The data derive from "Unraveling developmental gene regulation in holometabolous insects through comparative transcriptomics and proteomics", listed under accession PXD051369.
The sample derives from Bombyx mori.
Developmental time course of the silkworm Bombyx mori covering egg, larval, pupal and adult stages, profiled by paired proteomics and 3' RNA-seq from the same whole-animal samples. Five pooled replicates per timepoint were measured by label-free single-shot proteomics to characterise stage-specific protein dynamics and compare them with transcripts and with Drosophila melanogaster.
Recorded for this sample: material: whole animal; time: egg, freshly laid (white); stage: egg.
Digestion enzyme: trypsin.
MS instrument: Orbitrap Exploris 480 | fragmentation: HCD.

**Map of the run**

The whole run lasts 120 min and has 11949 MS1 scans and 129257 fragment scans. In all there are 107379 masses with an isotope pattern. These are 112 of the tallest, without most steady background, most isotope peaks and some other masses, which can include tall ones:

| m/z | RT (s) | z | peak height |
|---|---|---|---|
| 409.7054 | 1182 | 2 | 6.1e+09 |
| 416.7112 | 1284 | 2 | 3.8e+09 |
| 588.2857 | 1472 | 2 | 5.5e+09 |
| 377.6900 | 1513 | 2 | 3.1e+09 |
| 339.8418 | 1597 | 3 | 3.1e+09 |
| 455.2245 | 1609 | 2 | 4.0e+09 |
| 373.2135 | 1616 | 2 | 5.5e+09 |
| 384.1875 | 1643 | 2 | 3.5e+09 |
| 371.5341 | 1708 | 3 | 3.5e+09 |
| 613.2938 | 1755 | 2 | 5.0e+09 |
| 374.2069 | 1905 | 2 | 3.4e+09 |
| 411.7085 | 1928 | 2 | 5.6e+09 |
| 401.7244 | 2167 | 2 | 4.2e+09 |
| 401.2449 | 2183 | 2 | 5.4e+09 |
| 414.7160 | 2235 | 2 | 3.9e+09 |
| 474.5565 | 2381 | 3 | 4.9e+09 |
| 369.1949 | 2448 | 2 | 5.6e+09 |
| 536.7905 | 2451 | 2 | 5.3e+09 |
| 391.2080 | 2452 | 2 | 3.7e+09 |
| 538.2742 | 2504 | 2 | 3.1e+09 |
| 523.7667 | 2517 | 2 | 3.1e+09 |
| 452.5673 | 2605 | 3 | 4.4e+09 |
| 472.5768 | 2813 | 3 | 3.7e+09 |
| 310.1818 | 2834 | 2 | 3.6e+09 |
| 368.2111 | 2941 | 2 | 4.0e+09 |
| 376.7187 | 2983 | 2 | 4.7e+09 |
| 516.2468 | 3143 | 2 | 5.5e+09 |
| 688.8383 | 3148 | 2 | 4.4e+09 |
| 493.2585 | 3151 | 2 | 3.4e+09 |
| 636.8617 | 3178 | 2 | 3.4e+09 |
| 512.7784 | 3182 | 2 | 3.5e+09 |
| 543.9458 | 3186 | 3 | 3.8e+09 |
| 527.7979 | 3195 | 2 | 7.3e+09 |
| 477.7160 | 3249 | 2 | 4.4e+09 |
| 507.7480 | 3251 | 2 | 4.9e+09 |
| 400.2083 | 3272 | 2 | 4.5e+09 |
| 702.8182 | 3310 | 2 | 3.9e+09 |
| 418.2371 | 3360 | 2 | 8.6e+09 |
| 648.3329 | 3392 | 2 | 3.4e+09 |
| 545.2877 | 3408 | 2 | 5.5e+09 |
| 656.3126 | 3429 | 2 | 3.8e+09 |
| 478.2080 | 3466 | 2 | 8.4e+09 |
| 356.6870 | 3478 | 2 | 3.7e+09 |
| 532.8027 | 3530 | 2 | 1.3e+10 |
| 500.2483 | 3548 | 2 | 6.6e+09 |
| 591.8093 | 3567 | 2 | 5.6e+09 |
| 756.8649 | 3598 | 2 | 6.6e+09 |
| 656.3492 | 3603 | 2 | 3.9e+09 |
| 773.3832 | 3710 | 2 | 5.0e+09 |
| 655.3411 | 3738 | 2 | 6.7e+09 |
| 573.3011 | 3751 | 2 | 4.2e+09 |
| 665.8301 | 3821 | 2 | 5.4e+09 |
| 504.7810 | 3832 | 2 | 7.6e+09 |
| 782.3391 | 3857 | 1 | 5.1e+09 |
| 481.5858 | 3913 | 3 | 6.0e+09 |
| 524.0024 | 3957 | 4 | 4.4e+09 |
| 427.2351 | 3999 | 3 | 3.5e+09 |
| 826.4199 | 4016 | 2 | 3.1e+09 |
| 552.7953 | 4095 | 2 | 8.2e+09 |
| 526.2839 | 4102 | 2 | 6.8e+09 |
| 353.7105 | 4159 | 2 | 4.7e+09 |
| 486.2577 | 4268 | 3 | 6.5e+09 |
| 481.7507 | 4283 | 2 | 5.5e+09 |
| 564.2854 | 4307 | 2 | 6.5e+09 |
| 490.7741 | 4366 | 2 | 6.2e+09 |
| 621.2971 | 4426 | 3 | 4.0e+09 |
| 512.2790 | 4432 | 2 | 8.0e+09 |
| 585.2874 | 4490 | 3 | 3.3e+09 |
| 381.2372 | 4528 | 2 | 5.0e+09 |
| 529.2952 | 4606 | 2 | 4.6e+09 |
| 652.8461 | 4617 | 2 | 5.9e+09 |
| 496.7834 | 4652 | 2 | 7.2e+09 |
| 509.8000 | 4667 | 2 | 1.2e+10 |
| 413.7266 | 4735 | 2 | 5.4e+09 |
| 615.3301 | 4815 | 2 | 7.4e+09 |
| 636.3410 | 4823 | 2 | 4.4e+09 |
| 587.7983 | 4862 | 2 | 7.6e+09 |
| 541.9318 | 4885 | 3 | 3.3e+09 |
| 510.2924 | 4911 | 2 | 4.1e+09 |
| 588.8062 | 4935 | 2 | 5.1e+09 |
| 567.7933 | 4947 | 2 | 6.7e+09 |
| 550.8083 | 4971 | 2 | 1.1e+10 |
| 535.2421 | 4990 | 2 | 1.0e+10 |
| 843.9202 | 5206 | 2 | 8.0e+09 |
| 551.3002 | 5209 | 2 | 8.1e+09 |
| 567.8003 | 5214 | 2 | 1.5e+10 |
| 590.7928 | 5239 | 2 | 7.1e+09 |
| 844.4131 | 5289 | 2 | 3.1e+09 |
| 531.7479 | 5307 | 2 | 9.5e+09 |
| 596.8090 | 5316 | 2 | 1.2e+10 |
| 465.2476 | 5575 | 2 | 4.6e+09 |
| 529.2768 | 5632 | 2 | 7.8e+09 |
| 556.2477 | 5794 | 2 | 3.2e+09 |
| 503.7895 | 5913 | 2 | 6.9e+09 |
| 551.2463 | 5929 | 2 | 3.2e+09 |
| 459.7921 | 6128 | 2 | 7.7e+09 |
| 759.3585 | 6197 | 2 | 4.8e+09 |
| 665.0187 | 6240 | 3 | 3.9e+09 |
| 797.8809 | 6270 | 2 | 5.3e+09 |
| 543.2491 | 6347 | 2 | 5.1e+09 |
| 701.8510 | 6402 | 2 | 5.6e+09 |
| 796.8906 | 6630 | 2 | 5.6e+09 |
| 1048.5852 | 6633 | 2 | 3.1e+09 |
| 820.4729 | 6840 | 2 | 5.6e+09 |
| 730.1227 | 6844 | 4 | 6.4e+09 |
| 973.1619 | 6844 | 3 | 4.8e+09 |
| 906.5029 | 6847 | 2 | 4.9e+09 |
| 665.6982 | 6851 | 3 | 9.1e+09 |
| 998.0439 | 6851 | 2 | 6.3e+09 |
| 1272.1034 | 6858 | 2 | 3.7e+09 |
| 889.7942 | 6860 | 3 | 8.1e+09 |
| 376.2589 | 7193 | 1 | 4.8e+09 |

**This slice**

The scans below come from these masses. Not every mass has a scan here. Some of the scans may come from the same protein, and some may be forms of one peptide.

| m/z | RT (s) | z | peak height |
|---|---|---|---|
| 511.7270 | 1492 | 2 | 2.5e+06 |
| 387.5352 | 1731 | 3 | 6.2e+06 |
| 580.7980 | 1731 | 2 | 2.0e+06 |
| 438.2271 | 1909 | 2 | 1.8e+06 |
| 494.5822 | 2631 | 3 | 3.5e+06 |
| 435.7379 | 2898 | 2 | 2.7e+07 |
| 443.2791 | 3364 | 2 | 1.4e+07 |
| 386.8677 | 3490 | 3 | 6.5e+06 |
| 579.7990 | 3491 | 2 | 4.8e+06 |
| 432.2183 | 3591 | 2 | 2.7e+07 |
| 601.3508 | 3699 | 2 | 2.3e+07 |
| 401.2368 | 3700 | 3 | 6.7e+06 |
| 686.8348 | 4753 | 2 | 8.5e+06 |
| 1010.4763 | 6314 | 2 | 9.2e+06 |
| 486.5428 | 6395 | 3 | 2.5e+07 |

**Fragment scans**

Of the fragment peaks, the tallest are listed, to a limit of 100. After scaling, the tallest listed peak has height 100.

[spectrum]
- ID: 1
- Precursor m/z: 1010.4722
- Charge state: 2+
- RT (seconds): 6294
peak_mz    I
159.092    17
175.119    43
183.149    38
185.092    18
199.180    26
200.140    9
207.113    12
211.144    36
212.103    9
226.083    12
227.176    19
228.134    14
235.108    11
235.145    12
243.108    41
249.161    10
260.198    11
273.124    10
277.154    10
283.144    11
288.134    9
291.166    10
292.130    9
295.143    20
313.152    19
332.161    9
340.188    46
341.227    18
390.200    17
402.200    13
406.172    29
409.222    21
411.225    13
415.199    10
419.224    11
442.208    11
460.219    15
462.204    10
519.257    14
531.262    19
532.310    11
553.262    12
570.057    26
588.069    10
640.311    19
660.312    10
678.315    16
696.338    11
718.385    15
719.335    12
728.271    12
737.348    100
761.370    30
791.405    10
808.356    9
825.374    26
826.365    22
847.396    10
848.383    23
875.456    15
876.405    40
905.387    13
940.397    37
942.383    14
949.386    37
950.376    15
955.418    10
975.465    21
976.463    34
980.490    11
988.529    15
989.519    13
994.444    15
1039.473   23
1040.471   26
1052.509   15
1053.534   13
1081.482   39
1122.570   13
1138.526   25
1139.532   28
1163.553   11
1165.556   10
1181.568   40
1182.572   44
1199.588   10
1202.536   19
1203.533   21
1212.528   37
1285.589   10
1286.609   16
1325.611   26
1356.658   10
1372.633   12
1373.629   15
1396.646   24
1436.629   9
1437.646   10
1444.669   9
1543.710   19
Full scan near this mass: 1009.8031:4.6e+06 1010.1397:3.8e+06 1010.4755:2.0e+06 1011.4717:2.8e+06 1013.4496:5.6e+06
Putative peptide: unassigned

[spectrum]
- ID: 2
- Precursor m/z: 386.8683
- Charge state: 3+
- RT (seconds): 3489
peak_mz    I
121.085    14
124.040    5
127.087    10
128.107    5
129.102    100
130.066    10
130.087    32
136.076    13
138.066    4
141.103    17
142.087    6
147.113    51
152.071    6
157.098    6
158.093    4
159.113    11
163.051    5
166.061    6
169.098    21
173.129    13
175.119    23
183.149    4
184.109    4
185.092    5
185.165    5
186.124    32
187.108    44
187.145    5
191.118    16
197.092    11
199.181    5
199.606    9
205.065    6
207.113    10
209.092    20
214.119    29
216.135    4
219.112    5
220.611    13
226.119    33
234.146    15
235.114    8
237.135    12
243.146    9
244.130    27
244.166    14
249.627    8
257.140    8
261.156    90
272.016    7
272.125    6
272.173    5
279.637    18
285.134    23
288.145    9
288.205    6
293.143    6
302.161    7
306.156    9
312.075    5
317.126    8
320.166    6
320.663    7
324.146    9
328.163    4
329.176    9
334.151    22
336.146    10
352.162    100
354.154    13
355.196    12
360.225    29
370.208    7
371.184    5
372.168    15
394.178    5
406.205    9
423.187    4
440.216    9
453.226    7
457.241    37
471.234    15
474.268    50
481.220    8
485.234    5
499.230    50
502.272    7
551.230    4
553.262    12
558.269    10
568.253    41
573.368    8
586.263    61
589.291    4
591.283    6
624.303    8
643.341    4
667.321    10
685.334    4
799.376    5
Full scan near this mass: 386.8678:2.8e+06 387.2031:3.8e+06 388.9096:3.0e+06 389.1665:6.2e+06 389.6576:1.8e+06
Putative peptide: DVHFSVNVNK [0.99]
From: Ribosome maturation protein SBDS (101735480, A0A8R1WMR5)
Peak identities: y1 147.113; y2 261.156; y3 360.225; y4 474.268; b3 352.162; b4 499.230; b5 586.263; b6 685.334; b7 799.376; y1-H2O 129.102; y1-NH3 130.087; y2-H2O 243.146; y2-NH3 244.130; y4-NH3 457.241; y6-NH3 643.341; b2-H2O 197.092; b3-H2O 334.151; b4-H2O 481.220; b5-H2O 568.253; b6-H2O 667.321; a2 187.108; a4 471.234; a5 558.269; internal-VN-CO 186.124; internal-VN 214.119; internal-VH 237.135; internal-HF-CO 257.140; internal-HF 285.134; internal-NVN 328.163; internal-HFS-H2O 354.154; internal-HFS 372.168

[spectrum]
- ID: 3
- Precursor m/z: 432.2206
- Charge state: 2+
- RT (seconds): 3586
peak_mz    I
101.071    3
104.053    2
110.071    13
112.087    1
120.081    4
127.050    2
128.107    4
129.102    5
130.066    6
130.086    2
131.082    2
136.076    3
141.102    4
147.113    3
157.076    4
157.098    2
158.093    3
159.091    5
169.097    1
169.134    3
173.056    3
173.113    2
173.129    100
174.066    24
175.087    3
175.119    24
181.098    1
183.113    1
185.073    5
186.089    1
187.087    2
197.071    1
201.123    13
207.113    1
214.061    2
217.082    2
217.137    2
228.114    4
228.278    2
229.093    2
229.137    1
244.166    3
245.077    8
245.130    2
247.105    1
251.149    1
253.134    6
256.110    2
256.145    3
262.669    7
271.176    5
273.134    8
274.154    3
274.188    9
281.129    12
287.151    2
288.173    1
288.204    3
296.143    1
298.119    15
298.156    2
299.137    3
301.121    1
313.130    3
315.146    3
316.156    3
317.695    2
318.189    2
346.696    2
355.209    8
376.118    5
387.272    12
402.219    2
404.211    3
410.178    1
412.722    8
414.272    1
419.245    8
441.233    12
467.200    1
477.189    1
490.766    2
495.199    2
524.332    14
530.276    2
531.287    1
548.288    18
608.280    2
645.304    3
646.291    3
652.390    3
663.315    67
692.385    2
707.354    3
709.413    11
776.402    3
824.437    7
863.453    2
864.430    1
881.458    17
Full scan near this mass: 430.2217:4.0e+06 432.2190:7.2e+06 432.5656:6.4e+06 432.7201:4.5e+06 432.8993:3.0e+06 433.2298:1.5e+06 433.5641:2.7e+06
Putative peptide: SLDEMIR [0.99]
From: Ribosome maturation protein SBDS (101735480, A0A8R1WMR5)
Peak identities: y1 175.119; y2 288.204; y3 419.245; y4 548.288; y5 663.315; y6 776.402; b2 201.123; b3 316.156; y1-NH3 158.093; y2-NH3 271.176; y3-NH3 402.219; y4-H2O 530.276; y5-H2O 645.304; y5-NH3 646.291; b2-H2O 183.113; a2 173.129; internal-DE-CO 217.082; internal-DE 245.077; internal-DEM 376.118; M immonium 104.053; R-NH3 immonium 112.087

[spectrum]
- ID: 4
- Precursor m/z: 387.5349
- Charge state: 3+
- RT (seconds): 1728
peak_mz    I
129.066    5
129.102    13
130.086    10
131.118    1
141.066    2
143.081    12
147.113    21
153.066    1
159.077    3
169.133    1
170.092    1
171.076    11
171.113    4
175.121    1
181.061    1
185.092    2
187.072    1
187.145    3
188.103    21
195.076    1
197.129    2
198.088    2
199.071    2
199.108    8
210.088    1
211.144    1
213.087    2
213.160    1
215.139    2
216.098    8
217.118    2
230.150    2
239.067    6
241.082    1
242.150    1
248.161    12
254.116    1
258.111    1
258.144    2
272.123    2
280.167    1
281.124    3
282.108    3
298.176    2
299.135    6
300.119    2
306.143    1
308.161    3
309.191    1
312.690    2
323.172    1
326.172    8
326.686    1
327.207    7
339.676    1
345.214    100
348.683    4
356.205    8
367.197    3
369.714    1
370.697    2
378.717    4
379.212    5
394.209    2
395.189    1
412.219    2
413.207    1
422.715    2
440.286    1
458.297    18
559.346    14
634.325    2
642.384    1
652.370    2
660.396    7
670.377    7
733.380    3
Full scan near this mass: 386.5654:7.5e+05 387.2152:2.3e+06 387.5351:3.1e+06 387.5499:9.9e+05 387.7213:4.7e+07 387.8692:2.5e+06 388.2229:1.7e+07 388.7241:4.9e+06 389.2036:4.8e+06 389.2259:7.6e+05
Putative peptide: GELQVSDKER [0.90]
From: Ribosome maturation protein SBDS (101735480, A0A8R1WMR5)
Peak identities: y1 175.121; y5 634.325; y6 733.380; y6²⁺ 367.197; b2 187.072; y7-NH3²⁺ 422.715; a2 159.077
Another precursor seems to contribute: NTTIPTK (2+), giving y1 147.113; b2 216.098; y2 248.161; y3 345.214; y4 458.297; y5 559.346; y6 660.396

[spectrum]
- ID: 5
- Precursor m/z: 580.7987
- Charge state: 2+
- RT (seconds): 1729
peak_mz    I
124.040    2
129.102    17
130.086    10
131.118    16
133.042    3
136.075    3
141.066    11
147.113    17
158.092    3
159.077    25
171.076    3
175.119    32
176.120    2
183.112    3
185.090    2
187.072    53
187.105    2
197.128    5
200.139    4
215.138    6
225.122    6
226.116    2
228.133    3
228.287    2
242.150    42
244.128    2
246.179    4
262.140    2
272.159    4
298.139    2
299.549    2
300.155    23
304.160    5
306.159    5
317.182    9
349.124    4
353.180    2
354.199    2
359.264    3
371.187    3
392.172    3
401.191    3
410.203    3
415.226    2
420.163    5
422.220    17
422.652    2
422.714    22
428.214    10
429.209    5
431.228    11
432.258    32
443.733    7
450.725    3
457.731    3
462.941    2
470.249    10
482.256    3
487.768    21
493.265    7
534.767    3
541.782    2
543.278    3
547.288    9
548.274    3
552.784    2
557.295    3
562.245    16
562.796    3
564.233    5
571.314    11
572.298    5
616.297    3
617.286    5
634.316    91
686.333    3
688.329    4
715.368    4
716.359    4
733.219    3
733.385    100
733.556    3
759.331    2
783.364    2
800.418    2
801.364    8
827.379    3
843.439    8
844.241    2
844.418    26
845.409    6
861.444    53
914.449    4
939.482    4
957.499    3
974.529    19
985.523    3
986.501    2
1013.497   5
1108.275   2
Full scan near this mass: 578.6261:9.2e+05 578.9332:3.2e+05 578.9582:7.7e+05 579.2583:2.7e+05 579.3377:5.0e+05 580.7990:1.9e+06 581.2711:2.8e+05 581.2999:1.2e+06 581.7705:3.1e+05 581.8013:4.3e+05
The same neutral mass as scan 4, at another charge and at about the same time. Shared peaks include that scan's b2, y1, y5 and y6.
Putative peptide: GELQVSDKER [0.99]
From: Ribosome maturation protein SBDS (101735480, A0A8R1WMR5)
Peak identities: y1 175.119; y2 304.160; y3 432.258; y4 547.288; y5 634.316; y6 733.385; y7 861.444; y7²⁺ 431.228; y8 974.529; y8²⁺ 487.768; b2 187.072; b3 300.155; b4 428.214; y1-NH3 158.092; y3-NH3 415.226; y5-NH3 617.286; y6-H2O 715.368; y6-NH3 716.359; y7-H2O 843.439; y7-NH3 844.418; y7-H2O²⁺ 422.220; y7-NH3²⁺ 422.714; y8-NH3 957.499; b4-H2O 410.203; a2 159.077; a3 272.159; internal-QV-CO 200.139; internal-QV 228.133; internal-LQ 242.150; internal-DK 244.128

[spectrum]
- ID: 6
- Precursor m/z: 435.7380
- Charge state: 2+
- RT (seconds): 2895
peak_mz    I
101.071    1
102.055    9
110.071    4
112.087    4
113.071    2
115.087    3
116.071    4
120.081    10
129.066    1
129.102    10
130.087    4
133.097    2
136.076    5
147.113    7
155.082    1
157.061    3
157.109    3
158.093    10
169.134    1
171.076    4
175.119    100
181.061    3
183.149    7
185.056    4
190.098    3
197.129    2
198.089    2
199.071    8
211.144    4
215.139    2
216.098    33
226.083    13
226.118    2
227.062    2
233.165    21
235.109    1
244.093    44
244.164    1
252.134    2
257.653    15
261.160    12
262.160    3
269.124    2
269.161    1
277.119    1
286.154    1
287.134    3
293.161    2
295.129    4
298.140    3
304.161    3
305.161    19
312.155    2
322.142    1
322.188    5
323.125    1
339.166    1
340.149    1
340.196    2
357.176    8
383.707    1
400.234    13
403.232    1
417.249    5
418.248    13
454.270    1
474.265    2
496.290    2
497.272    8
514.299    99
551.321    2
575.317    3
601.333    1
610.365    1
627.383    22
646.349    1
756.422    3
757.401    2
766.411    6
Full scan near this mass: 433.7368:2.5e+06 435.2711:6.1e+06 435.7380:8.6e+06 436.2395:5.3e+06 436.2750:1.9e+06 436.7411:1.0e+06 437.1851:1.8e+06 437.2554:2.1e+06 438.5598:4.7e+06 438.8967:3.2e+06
Putative peptide: NEIPIER [0.95]
From: Ribosome maturation protein SBDS (101735480, A0A8R1WMR5)
Peak identities: y1 175.119; y2 304.161; y3 417.249; y4 514.299; y4²⁺ 257.653; y5 627.383; y6 756.422; b2 244.093; b3 357.176; y1-H2O 157.109; y1-NH3 158.093; y2-H2O 286.154; y2-NH3 287.134; y4-H2O 496.290; y4-NH3 497.272; b2-H2O 226.083; b3-H2O 339.166; b3-NH3 340.149; a2 216.098; internal-IP-CO 183.149; internal-IP 211.144; E immonium 102.055; R-NH3 immonium 112.087

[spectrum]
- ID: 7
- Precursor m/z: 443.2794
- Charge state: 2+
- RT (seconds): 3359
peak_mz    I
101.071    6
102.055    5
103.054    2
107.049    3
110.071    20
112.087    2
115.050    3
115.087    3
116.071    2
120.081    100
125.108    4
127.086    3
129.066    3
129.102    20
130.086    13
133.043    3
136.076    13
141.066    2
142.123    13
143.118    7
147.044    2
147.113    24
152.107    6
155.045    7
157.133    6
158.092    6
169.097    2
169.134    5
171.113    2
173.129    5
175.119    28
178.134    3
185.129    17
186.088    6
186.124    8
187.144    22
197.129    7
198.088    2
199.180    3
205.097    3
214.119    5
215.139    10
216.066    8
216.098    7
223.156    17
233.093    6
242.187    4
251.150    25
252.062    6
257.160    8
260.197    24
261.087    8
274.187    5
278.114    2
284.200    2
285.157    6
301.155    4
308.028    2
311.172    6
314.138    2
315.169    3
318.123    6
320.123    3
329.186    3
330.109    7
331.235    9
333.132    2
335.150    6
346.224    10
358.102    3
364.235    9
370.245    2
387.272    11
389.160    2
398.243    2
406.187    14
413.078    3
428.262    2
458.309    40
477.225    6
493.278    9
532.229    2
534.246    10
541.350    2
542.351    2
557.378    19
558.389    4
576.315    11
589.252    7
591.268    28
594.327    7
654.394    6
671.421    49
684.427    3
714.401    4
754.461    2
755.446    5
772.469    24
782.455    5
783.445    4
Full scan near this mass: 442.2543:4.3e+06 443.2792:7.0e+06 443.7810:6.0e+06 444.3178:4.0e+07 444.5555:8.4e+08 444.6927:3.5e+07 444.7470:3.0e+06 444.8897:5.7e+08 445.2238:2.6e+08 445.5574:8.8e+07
Putative peptide: LTNVAIVR [0.99]
From: Ribosome maturation protein SBDS (101735480, A0A8R1WMR5)
Peak identities: y1 175.119; y2 274.187; y3 387.272; y4 458.309; y5 557.378; y6 671.421; y7 772.469; b2 215.139; b3 329.186; y1-NH3 158.092; y2-NH3 257.160; y3-NH3 370.245; y6-NH3 654.394; y7-H2O 754.461; y7-NH3 755.446; b2-H2O 197.129; b3-H2O 311.172; a2 187.144; internal-VAI 284.200; internal-NVA 285.157; internal-TNV 315.169; internal-NVAI 398.243; R-NH3 immonium 112.087

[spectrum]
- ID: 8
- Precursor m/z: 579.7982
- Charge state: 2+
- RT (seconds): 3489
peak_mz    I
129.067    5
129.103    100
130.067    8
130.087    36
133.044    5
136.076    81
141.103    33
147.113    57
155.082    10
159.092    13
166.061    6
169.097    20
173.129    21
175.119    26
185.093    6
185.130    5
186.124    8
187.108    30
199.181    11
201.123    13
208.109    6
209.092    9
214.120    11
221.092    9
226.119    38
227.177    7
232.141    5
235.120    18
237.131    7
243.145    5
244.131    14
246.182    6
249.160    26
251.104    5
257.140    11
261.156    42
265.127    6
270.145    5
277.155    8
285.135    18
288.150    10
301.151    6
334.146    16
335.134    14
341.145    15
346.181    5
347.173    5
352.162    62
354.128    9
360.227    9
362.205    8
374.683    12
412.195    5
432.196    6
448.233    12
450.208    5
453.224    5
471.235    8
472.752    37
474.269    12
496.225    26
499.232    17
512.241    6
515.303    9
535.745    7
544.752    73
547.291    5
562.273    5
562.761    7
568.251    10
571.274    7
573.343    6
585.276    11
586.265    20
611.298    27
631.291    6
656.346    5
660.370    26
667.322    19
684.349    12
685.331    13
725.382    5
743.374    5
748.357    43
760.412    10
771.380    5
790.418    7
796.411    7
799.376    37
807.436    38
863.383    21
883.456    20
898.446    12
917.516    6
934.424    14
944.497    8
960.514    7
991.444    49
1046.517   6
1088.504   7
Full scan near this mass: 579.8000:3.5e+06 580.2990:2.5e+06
The same neutral mass as scan 2, in a different charge state and at about the same time. The peaks in common include that scan's b4, b5, b6, b7, y1, y2, y3 and y4.
Putative peptide: DVHFSVNVNK [0.99]
From: Ribosome maturation protein SBDS (101735480, A0A8R1WMR5)
Peak identities: y1 147.113; y2 261.156; y3 360.227; y4 474.269; y5 573.343; y6 660.370; y7 807.436; y8 944.497; y8²⁺ 472.752; b3 352.162; b4 499.232; b5 586.265; b6 685.331; b7 799.376; b8 898.446; y1-H2O 129.103; y1-NH3 130.087; y2-H2O 243.145; y2-NH3 244.131; y7-NH3 790.418; b5-H2O 568.251; b6-H2O 667.322; a2 187.108; a4 471.235; a7 771.380; internal-SVN 301.151

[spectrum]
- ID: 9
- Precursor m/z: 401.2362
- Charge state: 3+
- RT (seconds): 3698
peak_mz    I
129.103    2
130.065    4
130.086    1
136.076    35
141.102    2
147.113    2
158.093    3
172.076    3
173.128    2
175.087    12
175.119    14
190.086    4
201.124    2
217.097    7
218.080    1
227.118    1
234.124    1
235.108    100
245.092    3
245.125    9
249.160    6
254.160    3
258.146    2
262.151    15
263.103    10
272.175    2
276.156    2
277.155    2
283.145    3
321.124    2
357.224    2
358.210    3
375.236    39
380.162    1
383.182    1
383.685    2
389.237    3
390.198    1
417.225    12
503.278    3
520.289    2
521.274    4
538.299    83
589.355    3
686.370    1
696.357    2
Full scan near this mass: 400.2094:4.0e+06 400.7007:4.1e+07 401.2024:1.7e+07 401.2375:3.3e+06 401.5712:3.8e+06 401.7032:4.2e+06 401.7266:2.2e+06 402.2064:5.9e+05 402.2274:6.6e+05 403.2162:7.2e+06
Putative peptide: RPYPVSIIEK [0.99]
From: Ribosome maturation protein SBDS (101735480, A0A8R1WMR5)
Peak identities: y1 147.113; y2 276.156; y3 389.237; y5 589.355; b2 254.160; b3 417.225; y1-H2O 129.103; y1-NH3 130.086; y2-H2O 258.146; Y immonium 136.076

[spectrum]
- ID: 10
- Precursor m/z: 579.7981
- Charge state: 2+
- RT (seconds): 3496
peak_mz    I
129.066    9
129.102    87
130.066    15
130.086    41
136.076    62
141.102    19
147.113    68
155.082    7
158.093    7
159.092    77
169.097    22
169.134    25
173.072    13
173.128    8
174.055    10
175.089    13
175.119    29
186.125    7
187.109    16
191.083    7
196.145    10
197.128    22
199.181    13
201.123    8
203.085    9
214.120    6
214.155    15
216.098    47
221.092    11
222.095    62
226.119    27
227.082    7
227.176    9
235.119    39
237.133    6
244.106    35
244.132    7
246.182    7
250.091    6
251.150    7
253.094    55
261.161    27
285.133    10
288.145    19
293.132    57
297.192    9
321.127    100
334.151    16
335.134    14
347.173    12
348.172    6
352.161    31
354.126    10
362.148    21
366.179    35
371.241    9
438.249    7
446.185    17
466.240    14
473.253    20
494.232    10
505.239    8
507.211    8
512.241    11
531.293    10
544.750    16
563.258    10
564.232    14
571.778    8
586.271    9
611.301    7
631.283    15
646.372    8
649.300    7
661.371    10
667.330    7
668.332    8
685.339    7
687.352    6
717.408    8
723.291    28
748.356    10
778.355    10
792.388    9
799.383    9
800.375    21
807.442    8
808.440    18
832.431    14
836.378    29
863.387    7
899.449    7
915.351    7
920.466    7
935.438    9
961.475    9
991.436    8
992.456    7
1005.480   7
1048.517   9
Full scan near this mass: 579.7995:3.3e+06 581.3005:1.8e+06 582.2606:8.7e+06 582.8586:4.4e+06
Same precursor as scan 8 and at about the same time. Shared peaks include that scan's b3, b5, b6, b7, y1, y2 and y7.
Putative peptide: DVHFSVNVNK [0.90]
From: Ribosome maturation protein SBDS (101735480, A0A8R1WMR5)
Peak identities: y1 147.113; y2 261.161; y7 807.442; b3 352.161; b5 586.271; b6 685.339; b7 799.383; y1-H2O 129.102; y1-NH3 130.086; y2-NH3 244.132; b3-H2O 334.151; b6-H2O 667.330; a2 187.109

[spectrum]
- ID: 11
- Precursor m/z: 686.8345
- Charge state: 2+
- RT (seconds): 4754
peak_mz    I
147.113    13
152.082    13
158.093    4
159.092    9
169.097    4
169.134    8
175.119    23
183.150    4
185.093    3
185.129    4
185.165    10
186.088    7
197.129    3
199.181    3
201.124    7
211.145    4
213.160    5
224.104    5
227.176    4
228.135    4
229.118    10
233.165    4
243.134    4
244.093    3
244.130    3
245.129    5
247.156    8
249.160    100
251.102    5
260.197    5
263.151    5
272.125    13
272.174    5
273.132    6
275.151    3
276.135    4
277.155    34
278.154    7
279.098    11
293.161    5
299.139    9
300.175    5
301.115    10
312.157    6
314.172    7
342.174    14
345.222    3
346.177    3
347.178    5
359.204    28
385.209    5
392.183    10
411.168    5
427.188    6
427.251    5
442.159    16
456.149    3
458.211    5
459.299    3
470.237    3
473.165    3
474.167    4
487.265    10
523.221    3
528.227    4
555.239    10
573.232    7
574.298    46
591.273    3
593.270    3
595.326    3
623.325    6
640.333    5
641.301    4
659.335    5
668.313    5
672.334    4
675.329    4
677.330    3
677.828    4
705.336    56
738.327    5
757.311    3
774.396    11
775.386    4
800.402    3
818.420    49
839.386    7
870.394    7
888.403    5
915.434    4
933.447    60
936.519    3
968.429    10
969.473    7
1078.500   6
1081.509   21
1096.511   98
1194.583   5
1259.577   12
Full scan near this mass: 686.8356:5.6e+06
Putative peptide: LYYDLMSQPSR [0.99]
From: Glutathione S-transferase 8 (100141443, B0LB14)
Peak identities: y1 175.119; y3 359.204; y4 487.265; y5 574.298; y6 705.336; y7 818.420; y8 933.447; y9 1096.511; y10 1259.577; b2 277.155; y1-NH3 158.093; y3-NH3 342.174; y4-NH3 470.237; y7-H2O 800.402; y8-H2O 915.434; y9-H2O 1078.500; a2 249.160; precursor-H2O²⁺ 677.828; internal-PS 185.093; internal-DL-CO 201.124; internal-DL 229.118; internal-YD-CO 251.102; internal-YD 279.098; internal-YDL 392.183; internal-YYD 442.159; internal-YDLM 523.221

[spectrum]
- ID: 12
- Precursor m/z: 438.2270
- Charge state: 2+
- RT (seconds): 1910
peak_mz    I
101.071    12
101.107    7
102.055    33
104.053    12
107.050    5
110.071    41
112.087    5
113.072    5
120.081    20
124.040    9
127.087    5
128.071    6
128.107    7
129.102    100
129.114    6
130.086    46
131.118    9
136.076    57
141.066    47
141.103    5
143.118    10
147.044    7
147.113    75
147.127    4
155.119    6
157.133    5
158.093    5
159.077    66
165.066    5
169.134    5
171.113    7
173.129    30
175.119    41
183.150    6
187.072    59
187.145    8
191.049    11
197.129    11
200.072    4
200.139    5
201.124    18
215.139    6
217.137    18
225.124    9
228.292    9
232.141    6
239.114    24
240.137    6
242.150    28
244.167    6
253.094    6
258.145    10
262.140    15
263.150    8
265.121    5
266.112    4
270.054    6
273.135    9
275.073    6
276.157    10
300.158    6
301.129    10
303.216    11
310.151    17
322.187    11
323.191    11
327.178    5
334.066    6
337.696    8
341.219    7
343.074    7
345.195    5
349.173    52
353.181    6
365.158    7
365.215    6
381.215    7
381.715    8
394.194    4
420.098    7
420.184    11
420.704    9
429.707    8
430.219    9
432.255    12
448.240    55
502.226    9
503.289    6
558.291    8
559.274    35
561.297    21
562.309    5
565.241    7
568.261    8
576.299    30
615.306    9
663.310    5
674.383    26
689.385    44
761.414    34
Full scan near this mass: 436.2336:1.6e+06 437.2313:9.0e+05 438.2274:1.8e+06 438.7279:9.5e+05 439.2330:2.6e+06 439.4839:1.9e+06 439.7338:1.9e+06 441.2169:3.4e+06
Relative to scan 5, the neutral mass is about 285.14 Da lighter. Shared peaks include that scan's b2 and b3. Shifted by that mass: that scan's y3 to 147.113 (y1 here), y4 to 262.140 (y2 here), y5 to 349.173 (y3 here), y6 to 448.240 (y4 here), y7 to 576.299 (y5 here).
Putative peptide: GELQVSDK [0.99]
From: Ribosome maturation protein SBDS (101735480, A0A8R1WMR5)
Peak identities: y1 147.113; y2 262.140; y3 349.173; y4 448.240; y5 576.299; y6 689.385; y6²⁺ 345.195; b2 187.072; b3 300.158; y1-H2O 129.102; y1-NH3 130.086; y5-H2O 558.291; y5-NH3 559.274; a2 159.077; internal-LQV 341.219; Q immonium 101.071; K immonium 101.107; E immonium 102.055

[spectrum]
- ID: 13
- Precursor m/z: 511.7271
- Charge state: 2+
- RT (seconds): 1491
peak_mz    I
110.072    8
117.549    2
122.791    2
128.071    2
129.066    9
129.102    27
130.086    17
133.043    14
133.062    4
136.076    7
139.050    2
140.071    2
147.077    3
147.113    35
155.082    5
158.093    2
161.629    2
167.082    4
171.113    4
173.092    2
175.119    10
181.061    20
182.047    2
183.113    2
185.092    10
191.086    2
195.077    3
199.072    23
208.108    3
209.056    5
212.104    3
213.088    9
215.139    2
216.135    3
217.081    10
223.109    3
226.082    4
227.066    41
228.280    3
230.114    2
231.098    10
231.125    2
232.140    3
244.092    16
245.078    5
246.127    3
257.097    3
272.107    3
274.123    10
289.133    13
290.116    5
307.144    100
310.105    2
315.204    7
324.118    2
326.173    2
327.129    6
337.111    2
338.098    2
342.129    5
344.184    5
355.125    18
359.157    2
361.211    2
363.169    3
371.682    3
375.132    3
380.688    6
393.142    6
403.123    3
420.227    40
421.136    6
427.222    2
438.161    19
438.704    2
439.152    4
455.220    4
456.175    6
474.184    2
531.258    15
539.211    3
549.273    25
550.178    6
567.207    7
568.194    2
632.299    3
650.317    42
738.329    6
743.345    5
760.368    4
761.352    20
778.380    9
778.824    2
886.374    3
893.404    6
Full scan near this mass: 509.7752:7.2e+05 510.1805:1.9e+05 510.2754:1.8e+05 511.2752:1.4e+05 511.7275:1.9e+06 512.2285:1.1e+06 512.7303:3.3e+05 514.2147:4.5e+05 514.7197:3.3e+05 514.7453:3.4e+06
Putative peptide: EDQTEIC(+57.02)K [0.99]
From: Ribosome maturation protein SBDS (101735480, A0A8R1WMR5)
Peak identities: y1 147.113; y2 307.144; y3 420.227; y4 549.273; y5 650.317; y6 778.380; y7 893.404; b2 245.078; b4 474.184; y1-H2O 129.102; y1-NH3 130.086; y2-H2O 289.133; y2-NH3 290.116; y4-H2O 531.258; y6-H2O 760.368; y6-NH3 761.352; y6-H2O²⁺ 380.688; b2-H2O 227.066; b3-H2O 355.125; b4-H2O 456.175; a2 217.081; internal-QT-H2O 212.104; internal-TE-H2O 213.088; internal-QT 230.114; internal-TE 231.098; internal-DQ 244.092; internal-IC(+57.02)-CO 246.127; internal-IC(+57.02) 274.123; internal-TEI-H2O 326.173; internal-TEI 344.184; internal-QTE 359.157; C(cam) immonium 133.043

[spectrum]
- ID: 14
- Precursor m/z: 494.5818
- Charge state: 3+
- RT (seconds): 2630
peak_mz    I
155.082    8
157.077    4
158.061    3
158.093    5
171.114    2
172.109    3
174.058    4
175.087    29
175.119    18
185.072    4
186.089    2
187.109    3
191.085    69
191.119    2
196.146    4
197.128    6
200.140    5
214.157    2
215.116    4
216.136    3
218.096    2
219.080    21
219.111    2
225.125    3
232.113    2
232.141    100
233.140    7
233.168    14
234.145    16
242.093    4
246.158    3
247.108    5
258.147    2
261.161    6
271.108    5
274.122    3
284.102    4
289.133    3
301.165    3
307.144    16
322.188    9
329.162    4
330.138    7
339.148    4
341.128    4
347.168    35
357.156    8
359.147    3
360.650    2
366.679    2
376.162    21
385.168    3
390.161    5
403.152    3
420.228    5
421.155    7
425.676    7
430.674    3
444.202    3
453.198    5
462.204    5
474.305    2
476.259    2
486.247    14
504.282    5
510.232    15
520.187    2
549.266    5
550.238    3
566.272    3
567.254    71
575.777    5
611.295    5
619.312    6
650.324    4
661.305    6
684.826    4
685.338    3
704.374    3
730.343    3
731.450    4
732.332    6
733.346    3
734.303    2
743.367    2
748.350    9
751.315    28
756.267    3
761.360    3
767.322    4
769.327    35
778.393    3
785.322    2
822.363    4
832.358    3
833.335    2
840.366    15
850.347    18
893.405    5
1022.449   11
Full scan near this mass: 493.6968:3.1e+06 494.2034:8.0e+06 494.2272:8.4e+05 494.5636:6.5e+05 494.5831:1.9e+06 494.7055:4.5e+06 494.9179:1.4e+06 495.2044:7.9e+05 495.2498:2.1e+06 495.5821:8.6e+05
Against scan 13, the neutral mass is about 459.28 Da heavier. The peaks in common include scan 13's y2, y3, y4, y5 and y7.
Putative peptide: IFAKEDQTEIC(+57.02)K [0.99]
From: Ribosome maturation protein SBDS (101735480, A0A8R1WMR5)
Peak identities: y2 307.144; y3 420.228; y4 549.266; y5 650.324; y7 893.405; y8 1022.449; y9²⁺ 575.777; y10²⁺ 611.295; y11²⁺ 684.826; b2 261.161; y2-H2O 289.133; y6-NH3 761.360; a2 233.168

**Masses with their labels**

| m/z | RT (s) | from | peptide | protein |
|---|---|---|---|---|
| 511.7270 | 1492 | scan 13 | EDQTEIC(+57.02)K | Ribosome maturation protein SBDS (A0A8R1WMR5) |
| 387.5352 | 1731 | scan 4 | GELQVSDKER | Ribosome maturation protein SBDS (A0A8R1WMR5) |
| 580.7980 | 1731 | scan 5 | GELQVSDKER | Ribosome maturation protein SBDS (A0A8R1WMR5) |
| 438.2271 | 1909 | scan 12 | GELQVSDK | Ribosome maturation protein SBDS (A0A8R1WMR5) |
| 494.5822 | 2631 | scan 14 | IFAKEDQTEIC(+57.02)K | Ribosome maturation protein SBDS (A0A8R1WMR5) |
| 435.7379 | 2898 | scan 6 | NEIPIER | Ribosome maturation protein SBDS (A0A8R1WMR5) |
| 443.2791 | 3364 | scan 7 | LTNVAIVR | Ribosome maturation protein SBDS (A0A8R1WMR5) |
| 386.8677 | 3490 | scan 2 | DVHFSVNVNK | Ribosome maturation protein SBDS (A0A8R1WMR5) |
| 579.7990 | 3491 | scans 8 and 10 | DVHFSVNVNK | Ribosome maturation protein SBDS (A0A8R1WMR5) |
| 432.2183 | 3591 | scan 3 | SLDEMIR | Ribosome maturation protein SBDS (A0A8R1WMR5) |
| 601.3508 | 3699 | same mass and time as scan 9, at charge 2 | RPYPVSIIEK | Ribosome maturation protein SBDS (A0A8R1WMR5) |
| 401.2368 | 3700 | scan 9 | RPYPVSIIEK | Ribosome maturation protein SBDS (A0A8R1WMR5) |
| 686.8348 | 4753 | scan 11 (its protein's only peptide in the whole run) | LYYDLMSQPSR | Glutathione S-transferase 8 (B0LB14) (rests on one peptide) |
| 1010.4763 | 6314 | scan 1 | unassigned | - |
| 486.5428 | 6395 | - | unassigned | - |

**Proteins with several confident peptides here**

- Scans 2, 3, 4, 5, 6, 7, 8, 9, 10, 12, 13 and 14: 9 peptides of Ribosome maturation protein SBDS (101735480, A0A8R1WMR5). These scans cover residues 13-20, 75-86, 92-101, 127-136, 140-149, 164-170 and 221-227 of its 251 residues.